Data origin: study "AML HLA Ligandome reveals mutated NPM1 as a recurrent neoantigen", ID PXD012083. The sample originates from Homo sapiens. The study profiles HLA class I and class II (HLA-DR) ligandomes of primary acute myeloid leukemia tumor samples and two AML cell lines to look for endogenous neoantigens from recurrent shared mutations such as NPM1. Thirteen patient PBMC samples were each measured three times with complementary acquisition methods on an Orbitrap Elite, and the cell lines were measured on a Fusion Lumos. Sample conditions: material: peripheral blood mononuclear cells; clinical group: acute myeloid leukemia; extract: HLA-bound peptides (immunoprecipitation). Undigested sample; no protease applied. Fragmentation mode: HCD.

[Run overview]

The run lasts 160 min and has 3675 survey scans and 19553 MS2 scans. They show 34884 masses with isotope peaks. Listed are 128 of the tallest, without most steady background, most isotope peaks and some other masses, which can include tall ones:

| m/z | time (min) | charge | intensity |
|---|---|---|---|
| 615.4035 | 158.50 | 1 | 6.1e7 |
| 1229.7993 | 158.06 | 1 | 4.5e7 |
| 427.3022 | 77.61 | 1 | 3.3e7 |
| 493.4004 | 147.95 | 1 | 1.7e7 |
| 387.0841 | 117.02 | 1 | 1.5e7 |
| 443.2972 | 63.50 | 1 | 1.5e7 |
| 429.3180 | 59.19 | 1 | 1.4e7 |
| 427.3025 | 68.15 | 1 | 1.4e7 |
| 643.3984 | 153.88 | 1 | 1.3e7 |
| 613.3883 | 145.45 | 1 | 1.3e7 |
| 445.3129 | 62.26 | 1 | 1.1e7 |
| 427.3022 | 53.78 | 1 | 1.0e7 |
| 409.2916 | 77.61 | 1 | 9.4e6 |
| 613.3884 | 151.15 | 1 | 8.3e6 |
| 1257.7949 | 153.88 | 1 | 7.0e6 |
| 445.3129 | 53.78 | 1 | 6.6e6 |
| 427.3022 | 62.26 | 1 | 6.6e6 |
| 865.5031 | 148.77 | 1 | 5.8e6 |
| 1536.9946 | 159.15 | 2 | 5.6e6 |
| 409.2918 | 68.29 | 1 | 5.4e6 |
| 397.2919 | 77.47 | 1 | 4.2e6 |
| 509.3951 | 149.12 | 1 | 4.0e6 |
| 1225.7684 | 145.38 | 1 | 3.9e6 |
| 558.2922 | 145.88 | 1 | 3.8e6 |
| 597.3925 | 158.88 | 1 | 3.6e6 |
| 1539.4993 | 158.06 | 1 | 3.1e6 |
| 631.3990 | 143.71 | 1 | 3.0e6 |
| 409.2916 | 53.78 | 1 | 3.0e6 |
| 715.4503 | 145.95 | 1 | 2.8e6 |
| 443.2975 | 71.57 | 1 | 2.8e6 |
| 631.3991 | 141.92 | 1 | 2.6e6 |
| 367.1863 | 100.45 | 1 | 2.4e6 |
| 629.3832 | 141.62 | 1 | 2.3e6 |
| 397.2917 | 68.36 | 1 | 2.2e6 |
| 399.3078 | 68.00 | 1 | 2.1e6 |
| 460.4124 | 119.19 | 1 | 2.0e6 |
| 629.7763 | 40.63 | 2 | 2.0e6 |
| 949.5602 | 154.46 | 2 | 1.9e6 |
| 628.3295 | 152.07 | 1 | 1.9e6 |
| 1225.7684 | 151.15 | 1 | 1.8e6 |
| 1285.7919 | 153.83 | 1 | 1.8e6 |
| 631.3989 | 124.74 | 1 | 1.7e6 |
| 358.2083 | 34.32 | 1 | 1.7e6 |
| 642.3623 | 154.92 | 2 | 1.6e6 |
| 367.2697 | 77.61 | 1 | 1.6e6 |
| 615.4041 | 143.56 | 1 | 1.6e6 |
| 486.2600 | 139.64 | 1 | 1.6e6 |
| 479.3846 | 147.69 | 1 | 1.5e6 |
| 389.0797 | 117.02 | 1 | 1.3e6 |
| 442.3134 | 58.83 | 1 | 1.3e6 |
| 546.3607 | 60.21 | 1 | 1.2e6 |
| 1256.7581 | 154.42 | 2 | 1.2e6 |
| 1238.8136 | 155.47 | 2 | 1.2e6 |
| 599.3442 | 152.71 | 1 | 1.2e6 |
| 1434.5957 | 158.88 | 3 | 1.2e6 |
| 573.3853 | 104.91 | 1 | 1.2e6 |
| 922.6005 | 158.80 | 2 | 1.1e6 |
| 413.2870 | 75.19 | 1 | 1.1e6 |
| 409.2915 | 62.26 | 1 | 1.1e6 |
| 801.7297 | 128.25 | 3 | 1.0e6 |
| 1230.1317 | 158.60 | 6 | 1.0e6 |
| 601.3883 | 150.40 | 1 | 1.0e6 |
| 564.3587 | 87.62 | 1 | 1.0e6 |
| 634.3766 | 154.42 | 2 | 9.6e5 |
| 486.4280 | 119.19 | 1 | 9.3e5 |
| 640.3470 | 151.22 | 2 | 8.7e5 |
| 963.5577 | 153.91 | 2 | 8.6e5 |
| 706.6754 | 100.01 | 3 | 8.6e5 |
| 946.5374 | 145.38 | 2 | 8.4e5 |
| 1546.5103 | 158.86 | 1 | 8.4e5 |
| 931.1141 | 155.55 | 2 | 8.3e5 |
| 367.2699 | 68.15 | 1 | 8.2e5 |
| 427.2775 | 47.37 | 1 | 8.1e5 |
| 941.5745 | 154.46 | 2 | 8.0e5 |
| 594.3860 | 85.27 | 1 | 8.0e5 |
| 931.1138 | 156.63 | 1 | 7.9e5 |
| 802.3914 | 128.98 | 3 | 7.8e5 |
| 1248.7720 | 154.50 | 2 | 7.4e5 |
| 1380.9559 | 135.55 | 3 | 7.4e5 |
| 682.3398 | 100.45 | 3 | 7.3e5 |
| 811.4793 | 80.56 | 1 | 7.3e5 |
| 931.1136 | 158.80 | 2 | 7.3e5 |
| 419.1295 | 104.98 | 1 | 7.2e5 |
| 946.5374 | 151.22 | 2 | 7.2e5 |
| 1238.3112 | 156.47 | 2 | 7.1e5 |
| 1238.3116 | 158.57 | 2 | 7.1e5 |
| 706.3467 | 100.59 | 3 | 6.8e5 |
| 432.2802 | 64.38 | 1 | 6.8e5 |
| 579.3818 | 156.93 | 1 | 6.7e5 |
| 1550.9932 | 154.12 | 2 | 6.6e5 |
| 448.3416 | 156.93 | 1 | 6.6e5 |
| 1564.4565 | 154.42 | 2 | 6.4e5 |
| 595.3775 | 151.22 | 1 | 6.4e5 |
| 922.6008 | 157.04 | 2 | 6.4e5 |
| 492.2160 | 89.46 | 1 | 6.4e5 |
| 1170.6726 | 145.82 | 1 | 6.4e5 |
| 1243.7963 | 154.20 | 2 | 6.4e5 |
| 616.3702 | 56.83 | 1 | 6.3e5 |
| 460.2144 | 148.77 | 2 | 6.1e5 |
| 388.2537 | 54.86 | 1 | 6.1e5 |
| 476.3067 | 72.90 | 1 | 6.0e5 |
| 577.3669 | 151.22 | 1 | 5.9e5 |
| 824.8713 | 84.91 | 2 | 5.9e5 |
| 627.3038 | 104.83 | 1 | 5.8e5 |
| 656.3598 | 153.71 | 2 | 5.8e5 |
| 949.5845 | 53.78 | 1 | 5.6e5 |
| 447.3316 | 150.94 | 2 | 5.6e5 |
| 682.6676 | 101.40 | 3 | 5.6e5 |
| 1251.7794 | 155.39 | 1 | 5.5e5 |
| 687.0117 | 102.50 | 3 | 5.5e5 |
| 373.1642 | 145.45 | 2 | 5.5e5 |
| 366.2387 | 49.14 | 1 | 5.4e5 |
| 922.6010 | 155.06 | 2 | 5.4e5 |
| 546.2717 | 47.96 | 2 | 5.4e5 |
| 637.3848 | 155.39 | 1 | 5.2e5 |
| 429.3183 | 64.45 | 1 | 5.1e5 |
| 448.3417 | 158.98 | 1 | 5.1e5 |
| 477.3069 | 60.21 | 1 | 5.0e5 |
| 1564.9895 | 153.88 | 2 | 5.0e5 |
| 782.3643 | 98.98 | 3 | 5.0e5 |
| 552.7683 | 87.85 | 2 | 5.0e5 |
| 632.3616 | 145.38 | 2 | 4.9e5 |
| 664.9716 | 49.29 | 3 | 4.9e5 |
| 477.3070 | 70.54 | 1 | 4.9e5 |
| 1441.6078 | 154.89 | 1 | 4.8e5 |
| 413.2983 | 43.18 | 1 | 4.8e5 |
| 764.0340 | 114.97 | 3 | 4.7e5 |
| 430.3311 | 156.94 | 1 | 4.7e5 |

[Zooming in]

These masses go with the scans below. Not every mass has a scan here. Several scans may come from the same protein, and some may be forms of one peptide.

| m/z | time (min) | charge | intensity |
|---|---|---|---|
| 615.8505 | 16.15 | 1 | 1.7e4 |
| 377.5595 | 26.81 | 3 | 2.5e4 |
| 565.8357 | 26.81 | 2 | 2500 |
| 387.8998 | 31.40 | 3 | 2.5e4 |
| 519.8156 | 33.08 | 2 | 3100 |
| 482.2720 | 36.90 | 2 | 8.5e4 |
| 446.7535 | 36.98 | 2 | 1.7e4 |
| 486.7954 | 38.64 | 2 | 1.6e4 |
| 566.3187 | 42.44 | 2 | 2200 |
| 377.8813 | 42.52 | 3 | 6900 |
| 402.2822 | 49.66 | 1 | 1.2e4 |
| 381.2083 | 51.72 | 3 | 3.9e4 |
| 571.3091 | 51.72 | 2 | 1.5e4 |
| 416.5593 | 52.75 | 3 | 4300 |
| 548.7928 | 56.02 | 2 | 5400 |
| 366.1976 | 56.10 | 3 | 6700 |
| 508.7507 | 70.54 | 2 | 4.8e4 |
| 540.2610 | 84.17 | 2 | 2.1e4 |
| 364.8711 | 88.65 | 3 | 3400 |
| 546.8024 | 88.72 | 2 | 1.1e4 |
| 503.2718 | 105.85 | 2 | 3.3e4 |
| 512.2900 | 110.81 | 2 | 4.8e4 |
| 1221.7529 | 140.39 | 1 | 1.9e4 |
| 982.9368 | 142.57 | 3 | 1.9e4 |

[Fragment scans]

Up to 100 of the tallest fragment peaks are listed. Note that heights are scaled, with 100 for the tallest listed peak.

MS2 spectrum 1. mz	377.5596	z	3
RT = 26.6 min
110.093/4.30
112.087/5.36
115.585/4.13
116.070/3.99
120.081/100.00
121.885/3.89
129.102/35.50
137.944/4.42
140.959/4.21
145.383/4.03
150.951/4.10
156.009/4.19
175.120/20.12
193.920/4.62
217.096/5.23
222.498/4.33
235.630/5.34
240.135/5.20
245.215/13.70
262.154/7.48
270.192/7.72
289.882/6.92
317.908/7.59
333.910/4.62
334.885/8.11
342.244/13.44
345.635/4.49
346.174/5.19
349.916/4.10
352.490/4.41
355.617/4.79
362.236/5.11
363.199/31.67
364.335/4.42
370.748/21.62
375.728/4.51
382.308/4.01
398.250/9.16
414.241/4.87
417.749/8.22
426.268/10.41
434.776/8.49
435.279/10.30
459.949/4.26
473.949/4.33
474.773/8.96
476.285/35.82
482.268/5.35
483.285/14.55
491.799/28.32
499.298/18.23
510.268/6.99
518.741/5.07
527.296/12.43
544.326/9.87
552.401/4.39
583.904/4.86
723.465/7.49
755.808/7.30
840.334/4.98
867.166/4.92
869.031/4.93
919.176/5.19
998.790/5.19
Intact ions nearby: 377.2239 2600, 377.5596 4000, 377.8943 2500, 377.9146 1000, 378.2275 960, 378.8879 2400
First choice: RLQEKLTSR
Reliability: 99%
Source protein: Unconventional myosin-If (MYO1F, O00160)
Identified fragments:
m/z 175.12: y1
m/z 262.15: y2
m/z 363.20: y3
m/z 476.29: y4
m/z 270.19: b2
m/z 398.25: b3
m/z 527.30: b4
m/z 346.17: y3-NH3
m/z 510.27: b4-NH3
m/z 499.30: a4
m/z 112.09: imm R-NH3

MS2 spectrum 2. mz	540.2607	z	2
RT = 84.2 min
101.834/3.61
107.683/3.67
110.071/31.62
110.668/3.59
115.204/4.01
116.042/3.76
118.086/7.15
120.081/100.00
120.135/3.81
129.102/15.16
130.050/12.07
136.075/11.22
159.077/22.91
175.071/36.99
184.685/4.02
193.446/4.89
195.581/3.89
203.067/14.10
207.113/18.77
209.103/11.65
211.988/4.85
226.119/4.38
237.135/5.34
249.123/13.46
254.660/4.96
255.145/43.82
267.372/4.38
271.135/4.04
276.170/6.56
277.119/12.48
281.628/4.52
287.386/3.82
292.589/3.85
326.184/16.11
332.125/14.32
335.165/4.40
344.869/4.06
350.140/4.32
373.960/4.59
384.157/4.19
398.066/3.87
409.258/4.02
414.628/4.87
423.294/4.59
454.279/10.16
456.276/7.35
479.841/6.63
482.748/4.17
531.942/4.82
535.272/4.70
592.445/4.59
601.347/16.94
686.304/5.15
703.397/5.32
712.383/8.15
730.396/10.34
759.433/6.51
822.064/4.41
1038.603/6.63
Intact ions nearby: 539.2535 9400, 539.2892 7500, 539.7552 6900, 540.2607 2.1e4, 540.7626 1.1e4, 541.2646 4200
First choice: DSFEFKAHV
Reliability: 99%
Source protein: Structural maintenance of chromosomes flexible hinge domain-containing protein 1 (SMCHD1, A6NHR9)
Identified fragments:
m/z 118.09: y1
m/z 255.15: y2
m/z 326.18: y3
m/z 454.28: y4
m/z 601.35: y5
m/z 730.40: y6
m/z 482.75: y8²⁺
m/z 203.07: b2
m/z 350.14: b3
m/z 237.14: y2-H2O
m/z 712.38: y6-H2O
m/z 332.13: b3-H2O
m/z 175.07: a2
m/z 209.10: int(AH)
m/z 249.12: int(FE-CO)
m/z 276.17: int(FK)
m/z 277.12: int(FE)
m/z 110.07: imm H
m/z 120.08: imm F

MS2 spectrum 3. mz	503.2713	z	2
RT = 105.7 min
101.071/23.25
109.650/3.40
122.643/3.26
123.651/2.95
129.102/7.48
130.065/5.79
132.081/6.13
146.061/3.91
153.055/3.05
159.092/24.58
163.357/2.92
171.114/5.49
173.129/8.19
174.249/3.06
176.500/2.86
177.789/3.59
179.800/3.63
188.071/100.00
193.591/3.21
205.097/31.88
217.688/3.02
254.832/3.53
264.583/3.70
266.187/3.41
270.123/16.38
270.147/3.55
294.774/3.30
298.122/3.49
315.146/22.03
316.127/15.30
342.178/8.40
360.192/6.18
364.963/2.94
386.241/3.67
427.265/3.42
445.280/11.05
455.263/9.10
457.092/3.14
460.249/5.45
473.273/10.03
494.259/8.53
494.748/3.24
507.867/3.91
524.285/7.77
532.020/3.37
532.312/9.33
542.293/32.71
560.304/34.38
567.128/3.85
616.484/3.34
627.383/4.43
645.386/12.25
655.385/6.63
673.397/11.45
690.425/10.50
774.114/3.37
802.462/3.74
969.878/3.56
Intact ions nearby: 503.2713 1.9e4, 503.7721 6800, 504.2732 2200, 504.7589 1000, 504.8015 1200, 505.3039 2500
First choice: KGSSISIQW
Reliability: 99%
Source protein: Mediator of RNA polymerase II transcription subunit 14 (MED14, O60244)
Identified fragments:
m/z 205.10: y1
m/z 360.19: b4
m/z 473.27: b5
m/z 560.30: b6
m/z 673.40: b7
m/z 315.15: y2-H2O
m/z 316.13: y2-NH3
m/z 342.18: b4-H2O
m/z 455.26: b5-H2O
m/z 542.29: b6-H2O
m/z 655.39: b7-H2O
m/z 445.28: a5
m/z 532.31: a6
m/z 101.07: imm Q
m/z 159.09: imm W

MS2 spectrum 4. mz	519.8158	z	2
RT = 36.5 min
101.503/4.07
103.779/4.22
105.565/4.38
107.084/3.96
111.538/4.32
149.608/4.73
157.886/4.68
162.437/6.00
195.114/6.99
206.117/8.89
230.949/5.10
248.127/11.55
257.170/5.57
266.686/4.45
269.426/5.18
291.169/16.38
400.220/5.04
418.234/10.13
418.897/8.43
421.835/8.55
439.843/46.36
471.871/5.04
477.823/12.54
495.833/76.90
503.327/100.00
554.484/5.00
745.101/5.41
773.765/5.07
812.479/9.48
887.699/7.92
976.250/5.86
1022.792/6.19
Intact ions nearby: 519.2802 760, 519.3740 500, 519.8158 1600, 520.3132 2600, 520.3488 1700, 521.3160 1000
First choice: unassigned

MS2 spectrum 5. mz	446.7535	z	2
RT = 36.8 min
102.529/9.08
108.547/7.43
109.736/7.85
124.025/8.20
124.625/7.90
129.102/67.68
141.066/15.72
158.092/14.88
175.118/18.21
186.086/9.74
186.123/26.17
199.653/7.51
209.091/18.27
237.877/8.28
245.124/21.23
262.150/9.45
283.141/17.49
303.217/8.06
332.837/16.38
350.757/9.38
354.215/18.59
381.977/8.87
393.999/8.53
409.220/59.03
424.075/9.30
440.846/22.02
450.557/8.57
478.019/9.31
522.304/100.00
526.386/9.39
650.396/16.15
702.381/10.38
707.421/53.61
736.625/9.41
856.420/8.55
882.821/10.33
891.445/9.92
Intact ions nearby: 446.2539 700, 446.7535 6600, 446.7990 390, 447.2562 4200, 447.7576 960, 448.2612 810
First choice: ANGKLFSR
Reliability: 99%
Source protein: Protein TESPA1 (TESPA1, A2RU30)
Identified fragments:
m/z 175.12: y1
m/z 262.15: y2
m/z 409.22: y3
m/z 522.30: y4
m/z 650.40: y5
m/z 707.42: y6
m/z 354.22: y6²⁺
m/z 186.09: b2
m/z 245.12: y2-NH3
m/z 158.09: a2
m/z 186.12: int(GK)

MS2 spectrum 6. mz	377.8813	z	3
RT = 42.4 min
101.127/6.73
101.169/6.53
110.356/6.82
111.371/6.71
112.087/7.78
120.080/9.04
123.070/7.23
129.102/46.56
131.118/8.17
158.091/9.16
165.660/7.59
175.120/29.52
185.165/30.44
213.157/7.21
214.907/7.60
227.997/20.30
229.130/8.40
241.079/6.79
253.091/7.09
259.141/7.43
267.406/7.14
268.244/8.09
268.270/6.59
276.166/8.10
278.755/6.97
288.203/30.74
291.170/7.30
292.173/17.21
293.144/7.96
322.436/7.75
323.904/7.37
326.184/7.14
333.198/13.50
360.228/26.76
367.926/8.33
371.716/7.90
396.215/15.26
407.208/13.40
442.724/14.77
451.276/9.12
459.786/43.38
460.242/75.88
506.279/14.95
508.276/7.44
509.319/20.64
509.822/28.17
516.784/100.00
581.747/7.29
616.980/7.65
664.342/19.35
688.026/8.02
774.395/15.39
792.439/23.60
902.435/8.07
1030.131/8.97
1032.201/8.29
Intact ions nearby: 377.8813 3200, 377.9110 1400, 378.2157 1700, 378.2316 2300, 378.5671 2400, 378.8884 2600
First choice: VLQERVMTR
Reliability: 99%
Source protein: Adenosine 3'-phospho 5'-phosphosulfate transporter 1 (SLC35B2, Q8TB61)
Identified fragments:
m/z 175.12: y1
m/z 276.17: y2
m/z 407.21: y3
m/z 506.28: y4
m/z 396.22: y6²⁺
m/z 460.24: y7²⁺
m/z 516.78: y8²⁺
m/z 213.16: b2
m/z 158.09: y1-NH3
m/z 259.14: y2-NH3
m/z 774.40: y6-NH3
m/z 508.28: y8-NH3²⁺
m/z 185.17: a2
m/z 112.09: imm R-NH3

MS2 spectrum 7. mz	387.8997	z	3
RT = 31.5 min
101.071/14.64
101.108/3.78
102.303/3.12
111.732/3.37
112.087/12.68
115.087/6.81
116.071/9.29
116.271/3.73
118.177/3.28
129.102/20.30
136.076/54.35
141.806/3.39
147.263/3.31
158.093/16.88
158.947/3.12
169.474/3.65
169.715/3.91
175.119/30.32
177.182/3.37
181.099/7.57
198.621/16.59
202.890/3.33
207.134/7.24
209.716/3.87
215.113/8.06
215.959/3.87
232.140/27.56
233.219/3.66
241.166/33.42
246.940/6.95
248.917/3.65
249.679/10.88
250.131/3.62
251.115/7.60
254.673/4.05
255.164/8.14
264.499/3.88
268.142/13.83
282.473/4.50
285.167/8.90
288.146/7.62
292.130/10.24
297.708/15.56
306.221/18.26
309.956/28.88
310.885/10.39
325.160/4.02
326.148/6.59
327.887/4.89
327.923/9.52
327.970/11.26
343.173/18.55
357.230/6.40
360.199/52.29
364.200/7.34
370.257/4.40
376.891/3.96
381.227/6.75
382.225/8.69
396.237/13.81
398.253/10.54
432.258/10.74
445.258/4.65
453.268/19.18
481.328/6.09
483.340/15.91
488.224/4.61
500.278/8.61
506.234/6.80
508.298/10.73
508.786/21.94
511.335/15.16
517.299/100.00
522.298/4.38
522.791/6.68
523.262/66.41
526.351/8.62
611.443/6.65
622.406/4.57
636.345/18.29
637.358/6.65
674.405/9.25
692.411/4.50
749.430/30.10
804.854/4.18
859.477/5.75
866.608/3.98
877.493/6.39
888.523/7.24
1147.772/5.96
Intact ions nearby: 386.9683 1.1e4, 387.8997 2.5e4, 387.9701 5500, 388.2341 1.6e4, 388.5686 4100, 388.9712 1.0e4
First choice: KQRLIYQGR
Reliability: 99%
Source protein: Large proline-rich protein BAG6 (BAG6, P46379)
Identified fragments:
m/z 175.12: y1
m/z 232.14: y2
m/z 360.20: y3
m/z 523.26: y4
m/z 636.35: y5
m/z 749.43: y6
m/z 453.27: y7²⁺
m/z 517.30: y8²⁺
m/z 207.13: b3²⁺
m/z 526.35: b4
m/z 158.09: y1-NH3
m/z 215.11: y2-NH3
m/z 343.17: y3-NH3
m/z 506.23: y4-NH3
m/z 508.79: y8-NH3²⁺
m/z 396.24: b3-NH3
m/z 198.62: b3-NH3²⁺
m/z 254.67: b4-H2O²⁺
m/z 255.16: b4-NH3²⁺
m/z 622.41: b5-NH3
m/z 101.11: a1
m/z 382.23: p-NH3³⁺
m/z 285.17: int(QR)
m/z 292.13: int(YQ)
m/z 398.25: int(QRL)
m/z 511.34: int(QRLI)
m/z 101.07: imm Q
m/z 112.09: imm R-NH3
m/z 136.08: imm Y

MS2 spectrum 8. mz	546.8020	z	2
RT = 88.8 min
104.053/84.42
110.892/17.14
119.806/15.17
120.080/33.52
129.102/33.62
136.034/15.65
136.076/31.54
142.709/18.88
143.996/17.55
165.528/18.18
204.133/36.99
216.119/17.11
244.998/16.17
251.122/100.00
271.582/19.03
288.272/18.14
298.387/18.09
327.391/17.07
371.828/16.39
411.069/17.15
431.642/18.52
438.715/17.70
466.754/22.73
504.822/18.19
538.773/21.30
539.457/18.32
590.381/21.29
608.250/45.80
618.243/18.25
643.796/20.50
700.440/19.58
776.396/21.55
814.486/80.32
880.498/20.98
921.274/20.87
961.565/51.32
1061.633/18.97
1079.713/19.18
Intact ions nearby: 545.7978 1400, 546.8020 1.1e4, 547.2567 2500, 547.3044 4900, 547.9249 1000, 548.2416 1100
First choice: MFNIRNIGK
Reliability: 99%
Source protein: Small ribosomal subunit protein eS1 (RPS3A, P61247)
Identified fragments:
m/z 204.13: y2
m/z 700.44: y6
m/z 814.49: y7
m/z 961.57: y8
m/z 776.40: b6
m/z 129.10: y1-H2O
m/z 251.12: a2
m/z 104.05: imm M
m/z 120.08: imm F

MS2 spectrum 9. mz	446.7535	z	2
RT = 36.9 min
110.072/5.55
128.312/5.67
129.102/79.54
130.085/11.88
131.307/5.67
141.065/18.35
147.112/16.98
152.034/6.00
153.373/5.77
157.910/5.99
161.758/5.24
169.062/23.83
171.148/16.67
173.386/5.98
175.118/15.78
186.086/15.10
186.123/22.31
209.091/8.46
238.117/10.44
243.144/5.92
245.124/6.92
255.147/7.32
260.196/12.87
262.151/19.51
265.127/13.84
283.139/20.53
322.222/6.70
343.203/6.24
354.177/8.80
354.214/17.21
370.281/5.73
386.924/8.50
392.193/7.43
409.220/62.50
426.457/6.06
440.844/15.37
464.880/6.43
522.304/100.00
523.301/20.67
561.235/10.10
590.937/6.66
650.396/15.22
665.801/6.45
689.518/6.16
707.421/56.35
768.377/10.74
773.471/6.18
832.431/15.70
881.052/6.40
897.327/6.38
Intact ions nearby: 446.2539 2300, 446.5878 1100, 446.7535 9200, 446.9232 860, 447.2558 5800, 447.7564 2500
Same precursor as scan 5 and at about the same time. The peaks in common include that scan's b2, y1, y2, y3, y4, y5, y6 and y6²⁺.
First choice: ANGKLFSR
Reliability: 99%
Source protein: Protein TESPA1 (TESPA1, A2RU30)
Identified fragments:
m/z 175.12: y1
m/z 262.15: y2
m/z 409.22: y3
m/z 522.30: y4
m/z 650.40: y5
m/z 707.42: y6
m/z 354.21: y6²⁺
m/z 186.09: b2
m/z 245.12: y2-NH3
m/z 392.19: y3-NH3
m/z 169.06: b2-NH3
m/z 354.18: b4-NH3
m/z 186.12: int(GK)

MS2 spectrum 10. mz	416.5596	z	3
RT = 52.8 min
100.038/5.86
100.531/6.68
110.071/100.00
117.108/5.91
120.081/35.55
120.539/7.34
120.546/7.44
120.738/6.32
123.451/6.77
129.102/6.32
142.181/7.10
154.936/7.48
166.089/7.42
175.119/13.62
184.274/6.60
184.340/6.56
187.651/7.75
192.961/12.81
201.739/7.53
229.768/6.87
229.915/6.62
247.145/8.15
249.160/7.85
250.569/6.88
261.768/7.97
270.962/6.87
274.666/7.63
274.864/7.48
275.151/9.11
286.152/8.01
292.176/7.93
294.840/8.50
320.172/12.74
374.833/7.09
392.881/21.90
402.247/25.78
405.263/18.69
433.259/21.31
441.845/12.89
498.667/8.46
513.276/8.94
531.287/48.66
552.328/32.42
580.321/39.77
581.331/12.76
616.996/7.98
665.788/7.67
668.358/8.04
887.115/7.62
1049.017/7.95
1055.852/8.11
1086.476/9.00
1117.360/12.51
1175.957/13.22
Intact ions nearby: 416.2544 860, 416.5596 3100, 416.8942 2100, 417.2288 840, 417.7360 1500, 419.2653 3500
First choice: RYLFHEVQR
Reliability: 99%
Source protein: E3 ubiquitin-protein ligase AMFR (AMFR, Q9UKV5)
Identified fragments:
m/z 175.12: y1
m/z 402.25: y3
m/z 531.29: y4
m/z 668.36: y5
m/z 320.17: b2
m/z 433.26: b3
m/z 580.32: b4
m/z 286.15: y2-NH3
m/z 513.28: y4-H2O
m/z 292.18: a2
m/z 405.26: a3
m/z 552.33: a4
m/z 110.07: imm H
m/z 120.08: imm F

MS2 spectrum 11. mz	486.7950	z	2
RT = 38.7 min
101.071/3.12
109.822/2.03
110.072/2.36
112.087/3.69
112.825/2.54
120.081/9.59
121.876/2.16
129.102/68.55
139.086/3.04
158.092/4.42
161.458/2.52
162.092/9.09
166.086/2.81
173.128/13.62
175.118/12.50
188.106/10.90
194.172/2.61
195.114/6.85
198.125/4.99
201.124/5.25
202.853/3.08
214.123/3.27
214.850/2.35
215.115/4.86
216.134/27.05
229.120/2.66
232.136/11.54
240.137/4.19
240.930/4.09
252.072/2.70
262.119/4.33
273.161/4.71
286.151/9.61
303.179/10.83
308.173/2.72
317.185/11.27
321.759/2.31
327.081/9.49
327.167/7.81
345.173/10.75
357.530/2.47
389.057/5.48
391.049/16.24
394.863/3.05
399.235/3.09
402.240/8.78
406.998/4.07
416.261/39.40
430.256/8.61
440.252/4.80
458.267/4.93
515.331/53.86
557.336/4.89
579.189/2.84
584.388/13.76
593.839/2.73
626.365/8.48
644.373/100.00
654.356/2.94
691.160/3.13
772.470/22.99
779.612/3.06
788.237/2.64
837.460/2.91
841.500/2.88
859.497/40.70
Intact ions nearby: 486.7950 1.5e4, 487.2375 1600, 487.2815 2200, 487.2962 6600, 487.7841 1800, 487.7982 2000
First choice: ISKEVLAGR
Reliability: 99%
Source protein: Heterogeneous nuclear ribonucleoprotein U (HNRNPU, Q00839)
Identified fragments:
m/z 175.12: y1
m/z 232.14: y2
m/z 303.18: y3
m/z 416.26: y4
m/z 515.33: y5
m/z 644.37: y6
m/z 772.47: y7
m/z 859.50: y8
m/z 430.26: y8²⁺
m/z 201.12: b2
m/z 458.27: b4
m/z 557.34: b5
m/z 158.09: y1-NH3
m/z 215.12: y2-NH3
m/z 286.15: y3-NH3
m/z 399.24: y4-NH3
m/z 626.37: y6-H2O
m/z 841.50: y8-H2O
m/z 440.25: b4-H2O
m/z 173.13: a2
m/z 198.13: int(SK-H2O)
m/z 216.13: int(SK)
m/z 229.12: int(EV)
m/z 112.09: imm R-NH3

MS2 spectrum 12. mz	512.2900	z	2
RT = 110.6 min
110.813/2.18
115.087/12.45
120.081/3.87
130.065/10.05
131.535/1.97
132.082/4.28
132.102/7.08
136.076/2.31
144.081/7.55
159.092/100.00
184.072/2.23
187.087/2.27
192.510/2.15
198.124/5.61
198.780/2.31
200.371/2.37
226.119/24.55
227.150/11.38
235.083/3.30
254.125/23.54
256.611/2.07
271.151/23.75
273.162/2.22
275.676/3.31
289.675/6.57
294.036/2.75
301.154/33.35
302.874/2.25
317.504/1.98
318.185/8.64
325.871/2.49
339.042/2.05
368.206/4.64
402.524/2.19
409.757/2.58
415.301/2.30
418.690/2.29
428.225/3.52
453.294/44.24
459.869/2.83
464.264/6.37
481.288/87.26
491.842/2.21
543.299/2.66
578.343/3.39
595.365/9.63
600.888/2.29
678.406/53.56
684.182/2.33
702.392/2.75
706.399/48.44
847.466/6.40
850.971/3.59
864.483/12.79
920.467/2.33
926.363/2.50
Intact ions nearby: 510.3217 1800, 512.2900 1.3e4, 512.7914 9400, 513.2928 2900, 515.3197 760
First choice: NRPIPQWI
Reliability: 99%
Source protein: Putative ribosomal protein eL39-like 5 (RPL39P5, Q59GN2) (or a close relative)
Identified fragments:
m/z 132.10: y1
m/z 318.19: y2
m/z 543.30: y4
m/z 271.15: b2
m/z 368.21: b3
m/z 481.29: b4
m/z 578.34: b5
m/z 289.68: b5²⁺
m/z 706.40: b6
m/z 254.13: b2-NH3
m/z 464.26: b4-NH3
m/z 453.29: a4
m/z 678.41: a6
m/z 198.12: int(PQ-CO)
m/z 226.12: int(PQ)
m/z 159.09: imm W

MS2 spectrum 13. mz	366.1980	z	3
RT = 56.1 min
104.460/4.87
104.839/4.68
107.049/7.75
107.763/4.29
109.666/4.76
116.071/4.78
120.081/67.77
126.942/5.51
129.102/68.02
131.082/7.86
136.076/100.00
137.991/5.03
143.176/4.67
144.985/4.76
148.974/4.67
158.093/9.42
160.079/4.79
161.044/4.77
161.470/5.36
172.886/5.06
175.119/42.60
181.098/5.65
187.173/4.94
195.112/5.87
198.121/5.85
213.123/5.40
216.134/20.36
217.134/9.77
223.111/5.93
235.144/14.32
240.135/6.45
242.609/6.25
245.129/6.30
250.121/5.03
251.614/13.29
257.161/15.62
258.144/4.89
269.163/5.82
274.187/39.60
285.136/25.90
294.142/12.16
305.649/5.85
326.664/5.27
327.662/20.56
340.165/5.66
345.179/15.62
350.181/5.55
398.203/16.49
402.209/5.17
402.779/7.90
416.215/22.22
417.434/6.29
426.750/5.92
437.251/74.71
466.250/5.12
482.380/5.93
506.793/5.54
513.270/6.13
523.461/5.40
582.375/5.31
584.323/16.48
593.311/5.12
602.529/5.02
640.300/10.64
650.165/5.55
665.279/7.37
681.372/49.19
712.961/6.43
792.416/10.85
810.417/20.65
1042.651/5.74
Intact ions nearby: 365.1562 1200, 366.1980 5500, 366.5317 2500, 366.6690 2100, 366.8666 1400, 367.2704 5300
First choice: ASKEPFYVR
Reliability: 99%
Source protein: Unconventional myosin-Ig (MYO1G, B0I1T2)
Identified fragments:
m/z 175.12: y1
m/z 274.19: y2
m/z 437.25: y3
m/z 584.32: y4
m/z 681.37: y5
m/z 810.42: y6
m/z 416.22: b4
m/z 513.27: b5
m/z 158.09: y1-NH3
m/z 257.16: y2-NH3
m/z 269.16: b3-H2O
m/z 398.20: b4-H2O
m/z 131.08: a2
m/z 216.13: int(SK)
m/z 217.13: int(PF-CO)
m/z 240.14: int(KE-H2O)
m/z 245.13: int(PF)
m/z 258.14: int(KE)
m/z 345.18: int(SKE)
m/z 120.08: imm F
m/z 136.08: imm Y

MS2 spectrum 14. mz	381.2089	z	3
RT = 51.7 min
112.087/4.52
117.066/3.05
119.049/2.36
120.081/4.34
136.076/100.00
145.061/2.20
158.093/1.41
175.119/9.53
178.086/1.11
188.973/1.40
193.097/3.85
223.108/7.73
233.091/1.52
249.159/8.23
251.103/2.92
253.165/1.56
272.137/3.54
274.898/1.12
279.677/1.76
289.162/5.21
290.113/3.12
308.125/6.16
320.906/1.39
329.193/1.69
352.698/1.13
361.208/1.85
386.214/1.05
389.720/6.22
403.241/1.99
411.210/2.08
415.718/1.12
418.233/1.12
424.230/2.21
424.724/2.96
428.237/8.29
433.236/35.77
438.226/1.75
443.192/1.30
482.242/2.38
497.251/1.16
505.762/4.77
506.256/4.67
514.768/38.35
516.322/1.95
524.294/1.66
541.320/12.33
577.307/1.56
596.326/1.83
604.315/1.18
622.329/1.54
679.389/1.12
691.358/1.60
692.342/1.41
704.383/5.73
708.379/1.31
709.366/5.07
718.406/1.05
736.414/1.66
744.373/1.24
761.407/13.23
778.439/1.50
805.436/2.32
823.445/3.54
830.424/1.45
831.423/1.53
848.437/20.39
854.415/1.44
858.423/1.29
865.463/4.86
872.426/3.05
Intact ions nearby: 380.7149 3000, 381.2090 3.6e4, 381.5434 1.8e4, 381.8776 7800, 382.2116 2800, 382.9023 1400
First choice: IYSGYIRNR
Reliability: 99%
Source protein: Structural maintenance of chromosomes flexible hinge domain-containing protein 1 (SMCHD1, A6NHR9)
Identified fragments:
m/z 175.12: y1
m/z 289.16: y2
m/z 279.68: y4²⁺
m/z 361.21: y5²⁺
m/z 778.44: y6
m/z 389.72: y6²⁺
m/z 865.46: y7
m/z 433.24: y7²⁺
m/z 514.77: y8²⁺
m/z 158.09: y1-NH3
m/z 272.14: y2-NH3
m/z 428.24: y3-NH3
m/z 541.32: y4-NH3
m/z 704.38: y5-NH3
m/z 352.70: y5-NH3²⁺
m/z 761.41: y6-NH3
m/z 848.44: y7-NH3
m/z 424.23: y7-H2O²⁺
m/z 424.72: y7-NH3²⁺
m/z 505.76: y8-H2O²⁺
m/z 506.26: y8-NH3²⁺
m/z 249.16: a2
m/z 117.07: int(SG-CO)
m/z 145.06: int(SG)
m/z 223.11: int(YS-CO)
m/z 233.09: int(YS-H2O)
m/z 251.10: int(YS)
m/z 290.11: int(YSG-H2O)
m/z 308.13: int(YSG)
m/z 112.09: imm R-NH3
m/z 136.08: imm Y

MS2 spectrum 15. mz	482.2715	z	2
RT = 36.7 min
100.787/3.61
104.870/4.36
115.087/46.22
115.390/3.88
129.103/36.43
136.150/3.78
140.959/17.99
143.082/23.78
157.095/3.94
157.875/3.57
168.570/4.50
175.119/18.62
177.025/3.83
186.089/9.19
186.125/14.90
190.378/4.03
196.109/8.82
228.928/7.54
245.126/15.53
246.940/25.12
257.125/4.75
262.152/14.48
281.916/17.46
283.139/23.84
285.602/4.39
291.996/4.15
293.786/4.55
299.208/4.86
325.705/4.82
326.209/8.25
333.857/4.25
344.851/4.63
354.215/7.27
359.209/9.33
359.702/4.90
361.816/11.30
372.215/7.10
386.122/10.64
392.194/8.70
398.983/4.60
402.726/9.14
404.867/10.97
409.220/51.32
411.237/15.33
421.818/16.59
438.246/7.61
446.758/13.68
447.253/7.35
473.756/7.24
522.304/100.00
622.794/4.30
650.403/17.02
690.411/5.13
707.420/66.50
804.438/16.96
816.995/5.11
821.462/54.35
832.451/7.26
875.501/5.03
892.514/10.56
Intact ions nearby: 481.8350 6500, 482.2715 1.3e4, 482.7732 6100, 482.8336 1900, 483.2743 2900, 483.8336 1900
Relative to scan 5, this peptide measures about 71.04 Da heavier. The peaks in common include that scan's y1, y2, y3, y4, y5, y6 and y6²⁺. Shifted by that mass: scan 5's b2 to 257.13 (b3 here).
First choice: AANGKLFSR
Reliability: 99%
Source protein: Protein TESPA1 (TESPA1, A2RU30)
Identified fragments:
m/z 175.12: y1
m/z 262.15: y2
m/z 409.22: y3
m/z 522.30: y4
m/z 650.40: y5
m/z 325.71: y5²⁺
m/z 707.42: y6
m/z 354.22: y6²⁺
m/z 821.46: y7
m/z 411.24: y7²⁺
m/z 892.51: y8
m/z 446.76: y8²⁺
m/z 143.08: b2
m/z 257.13: b3
m/z 245.13: y2-NH3
m/z 392.19: y3-NH3
m/z 804.44: y7-NH3
m/z 402.73: y7-NH3²⁺
m/z 438.25: y8-NH3²⁺
m/z 115.09: a2
m/z 473.76: p-NH3²⁺
m/z 186.09: int(AN)
m/z 186.13: int(GK)
m/z 299.21: int(GKL)

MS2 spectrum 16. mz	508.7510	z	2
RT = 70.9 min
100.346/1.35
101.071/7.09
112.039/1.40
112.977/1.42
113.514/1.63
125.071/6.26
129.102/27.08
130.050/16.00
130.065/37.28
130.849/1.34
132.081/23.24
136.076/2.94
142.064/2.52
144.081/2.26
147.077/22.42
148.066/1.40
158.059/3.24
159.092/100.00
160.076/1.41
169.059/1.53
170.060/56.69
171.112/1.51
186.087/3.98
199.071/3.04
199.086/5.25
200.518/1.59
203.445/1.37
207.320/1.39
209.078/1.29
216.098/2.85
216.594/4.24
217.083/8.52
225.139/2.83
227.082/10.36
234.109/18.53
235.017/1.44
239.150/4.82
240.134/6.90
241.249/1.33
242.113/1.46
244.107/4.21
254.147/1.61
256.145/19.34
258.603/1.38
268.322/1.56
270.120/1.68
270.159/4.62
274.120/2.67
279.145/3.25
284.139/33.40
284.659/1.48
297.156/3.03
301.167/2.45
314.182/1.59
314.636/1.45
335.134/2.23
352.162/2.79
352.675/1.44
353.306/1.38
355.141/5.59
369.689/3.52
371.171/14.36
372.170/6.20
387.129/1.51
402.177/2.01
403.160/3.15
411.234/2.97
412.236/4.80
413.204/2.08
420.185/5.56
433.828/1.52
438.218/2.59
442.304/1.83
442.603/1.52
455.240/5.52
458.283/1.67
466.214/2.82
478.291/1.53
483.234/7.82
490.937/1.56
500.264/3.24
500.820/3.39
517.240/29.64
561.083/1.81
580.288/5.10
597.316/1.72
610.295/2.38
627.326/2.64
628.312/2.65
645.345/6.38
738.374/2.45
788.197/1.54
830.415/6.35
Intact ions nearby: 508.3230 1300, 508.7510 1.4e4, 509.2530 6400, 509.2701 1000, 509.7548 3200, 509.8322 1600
First choice: WGQKPWSQ
Reliability: 99%
Source protein: Heterogeneous nuclear ribonucleoprotein U (HNRNPU, Q00839)
Identified fragments:
m/z 147.08: y1
m/z 234.11: y2
m/z 420.19: y3
m/z 517.24: y4
m/z 645.35: y5
m/z 830.42: y7
m/z 244.11: b2
m/z 372.17: b3
m/z 500.26: b4
m/z 597.32: b5
m/z 130.05: y1-NH3
m/z 216.10: y2-H2O
m/z 217.08: y2-NH3
m/z 402.18: y3-H2O
m/z 403.16: y3-NH3
m/z 627.33: y5-H2O
m/z 628.31: y5-NH3
m/z 355.14: b3-NH3
m/z 483.23: b4-NH3
m/z 580.29: b5-NH3
m/z 186.09: int(GQ)
m/z 256.15: int(PW-CO)
m/z 274.12: int(WS)
m/z 284.14: int(PW)
m/z 314.18: int(GQK)
m/z 371.17: int(PWS)
m/z 411.23: int(GQKP)
m/z 412.24: int(KPW)
m/z 101.07: imm Q
m/z 159.09: imm W

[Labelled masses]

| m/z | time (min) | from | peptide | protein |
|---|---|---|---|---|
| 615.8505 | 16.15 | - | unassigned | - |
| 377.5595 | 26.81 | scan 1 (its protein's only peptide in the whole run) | RLQEKLTSR | MYO1F (rests on one peptide) |
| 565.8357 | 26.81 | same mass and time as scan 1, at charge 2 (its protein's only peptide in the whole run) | RLQEKLTSR | MYO1F (rests on one peptide) |
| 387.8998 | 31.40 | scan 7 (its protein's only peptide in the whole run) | KQRLIYQGR | BAG6 (rests on one peptide) |
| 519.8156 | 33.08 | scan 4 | unassigned | - |
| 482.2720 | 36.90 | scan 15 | AANGKLFSR | TESPA1 |
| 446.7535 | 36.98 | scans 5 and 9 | ANGKLFSR | TESPA1 |
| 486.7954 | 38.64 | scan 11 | ISKEVLAGR | HNRNPU |
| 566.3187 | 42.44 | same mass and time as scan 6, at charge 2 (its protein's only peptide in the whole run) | VLQERVMTR | SLC35B2 (rests on one peptide) |
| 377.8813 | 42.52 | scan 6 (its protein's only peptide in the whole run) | VLQERVMTR | SLC35B2 (rests on one peptide) |
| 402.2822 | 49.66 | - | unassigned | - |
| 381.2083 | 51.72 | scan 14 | IYSGYIRNR | SMCHD1 |
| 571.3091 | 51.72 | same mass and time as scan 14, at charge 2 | IYSGYIRNR | SMCHD1 |
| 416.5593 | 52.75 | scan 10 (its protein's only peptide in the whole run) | RYLFHEVQR | AMFR (rests on one peptide) |
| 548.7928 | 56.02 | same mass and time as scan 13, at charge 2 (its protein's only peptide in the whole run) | ASKEPFYVR | MYO1G (rests on one peptide) |
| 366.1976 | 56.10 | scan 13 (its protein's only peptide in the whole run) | ASKEPFYVR | MYO1G (rests on one peptide) |
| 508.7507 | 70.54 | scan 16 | WGQKPWSQ | HNRNPU |
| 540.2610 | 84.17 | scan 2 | DSFEFKAHV | SMCHD1 |
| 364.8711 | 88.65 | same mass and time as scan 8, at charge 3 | MFNIRNIGK | RPS3A |
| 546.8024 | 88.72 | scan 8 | MFNIRNIGK | RPS3A |
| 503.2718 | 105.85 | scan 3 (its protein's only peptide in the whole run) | KGSSISIQW | MED14 (rests on one peptide) |
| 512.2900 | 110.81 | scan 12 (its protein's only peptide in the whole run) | NRPIPQWI | RPL39P5 (or a close relative) (rests on one peptide) |
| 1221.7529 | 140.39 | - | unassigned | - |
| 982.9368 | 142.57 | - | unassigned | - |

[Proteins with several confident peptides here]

- Scans 2 and 14: 2 peptides of Structural maintenance of chromosomes flexible hinge domain-containing protein 1 (SMCHD1, A6NHR9). These scans cover residues 282-290 and 409-417 of its 2005 residues.
- Scans 5, 9 and 15: 2 peptides of Protein TESPA1 (TESPA1, A2RU30). These scans cover residues 108-116 of its 521 residues.
- Scans 11 and 16: 2 peptides of Heterogeneous nuclear ribonucleoprotein U (HNRNPU, Q00839). These scans cover residues 434-442 and 811-818 of its 825 residues.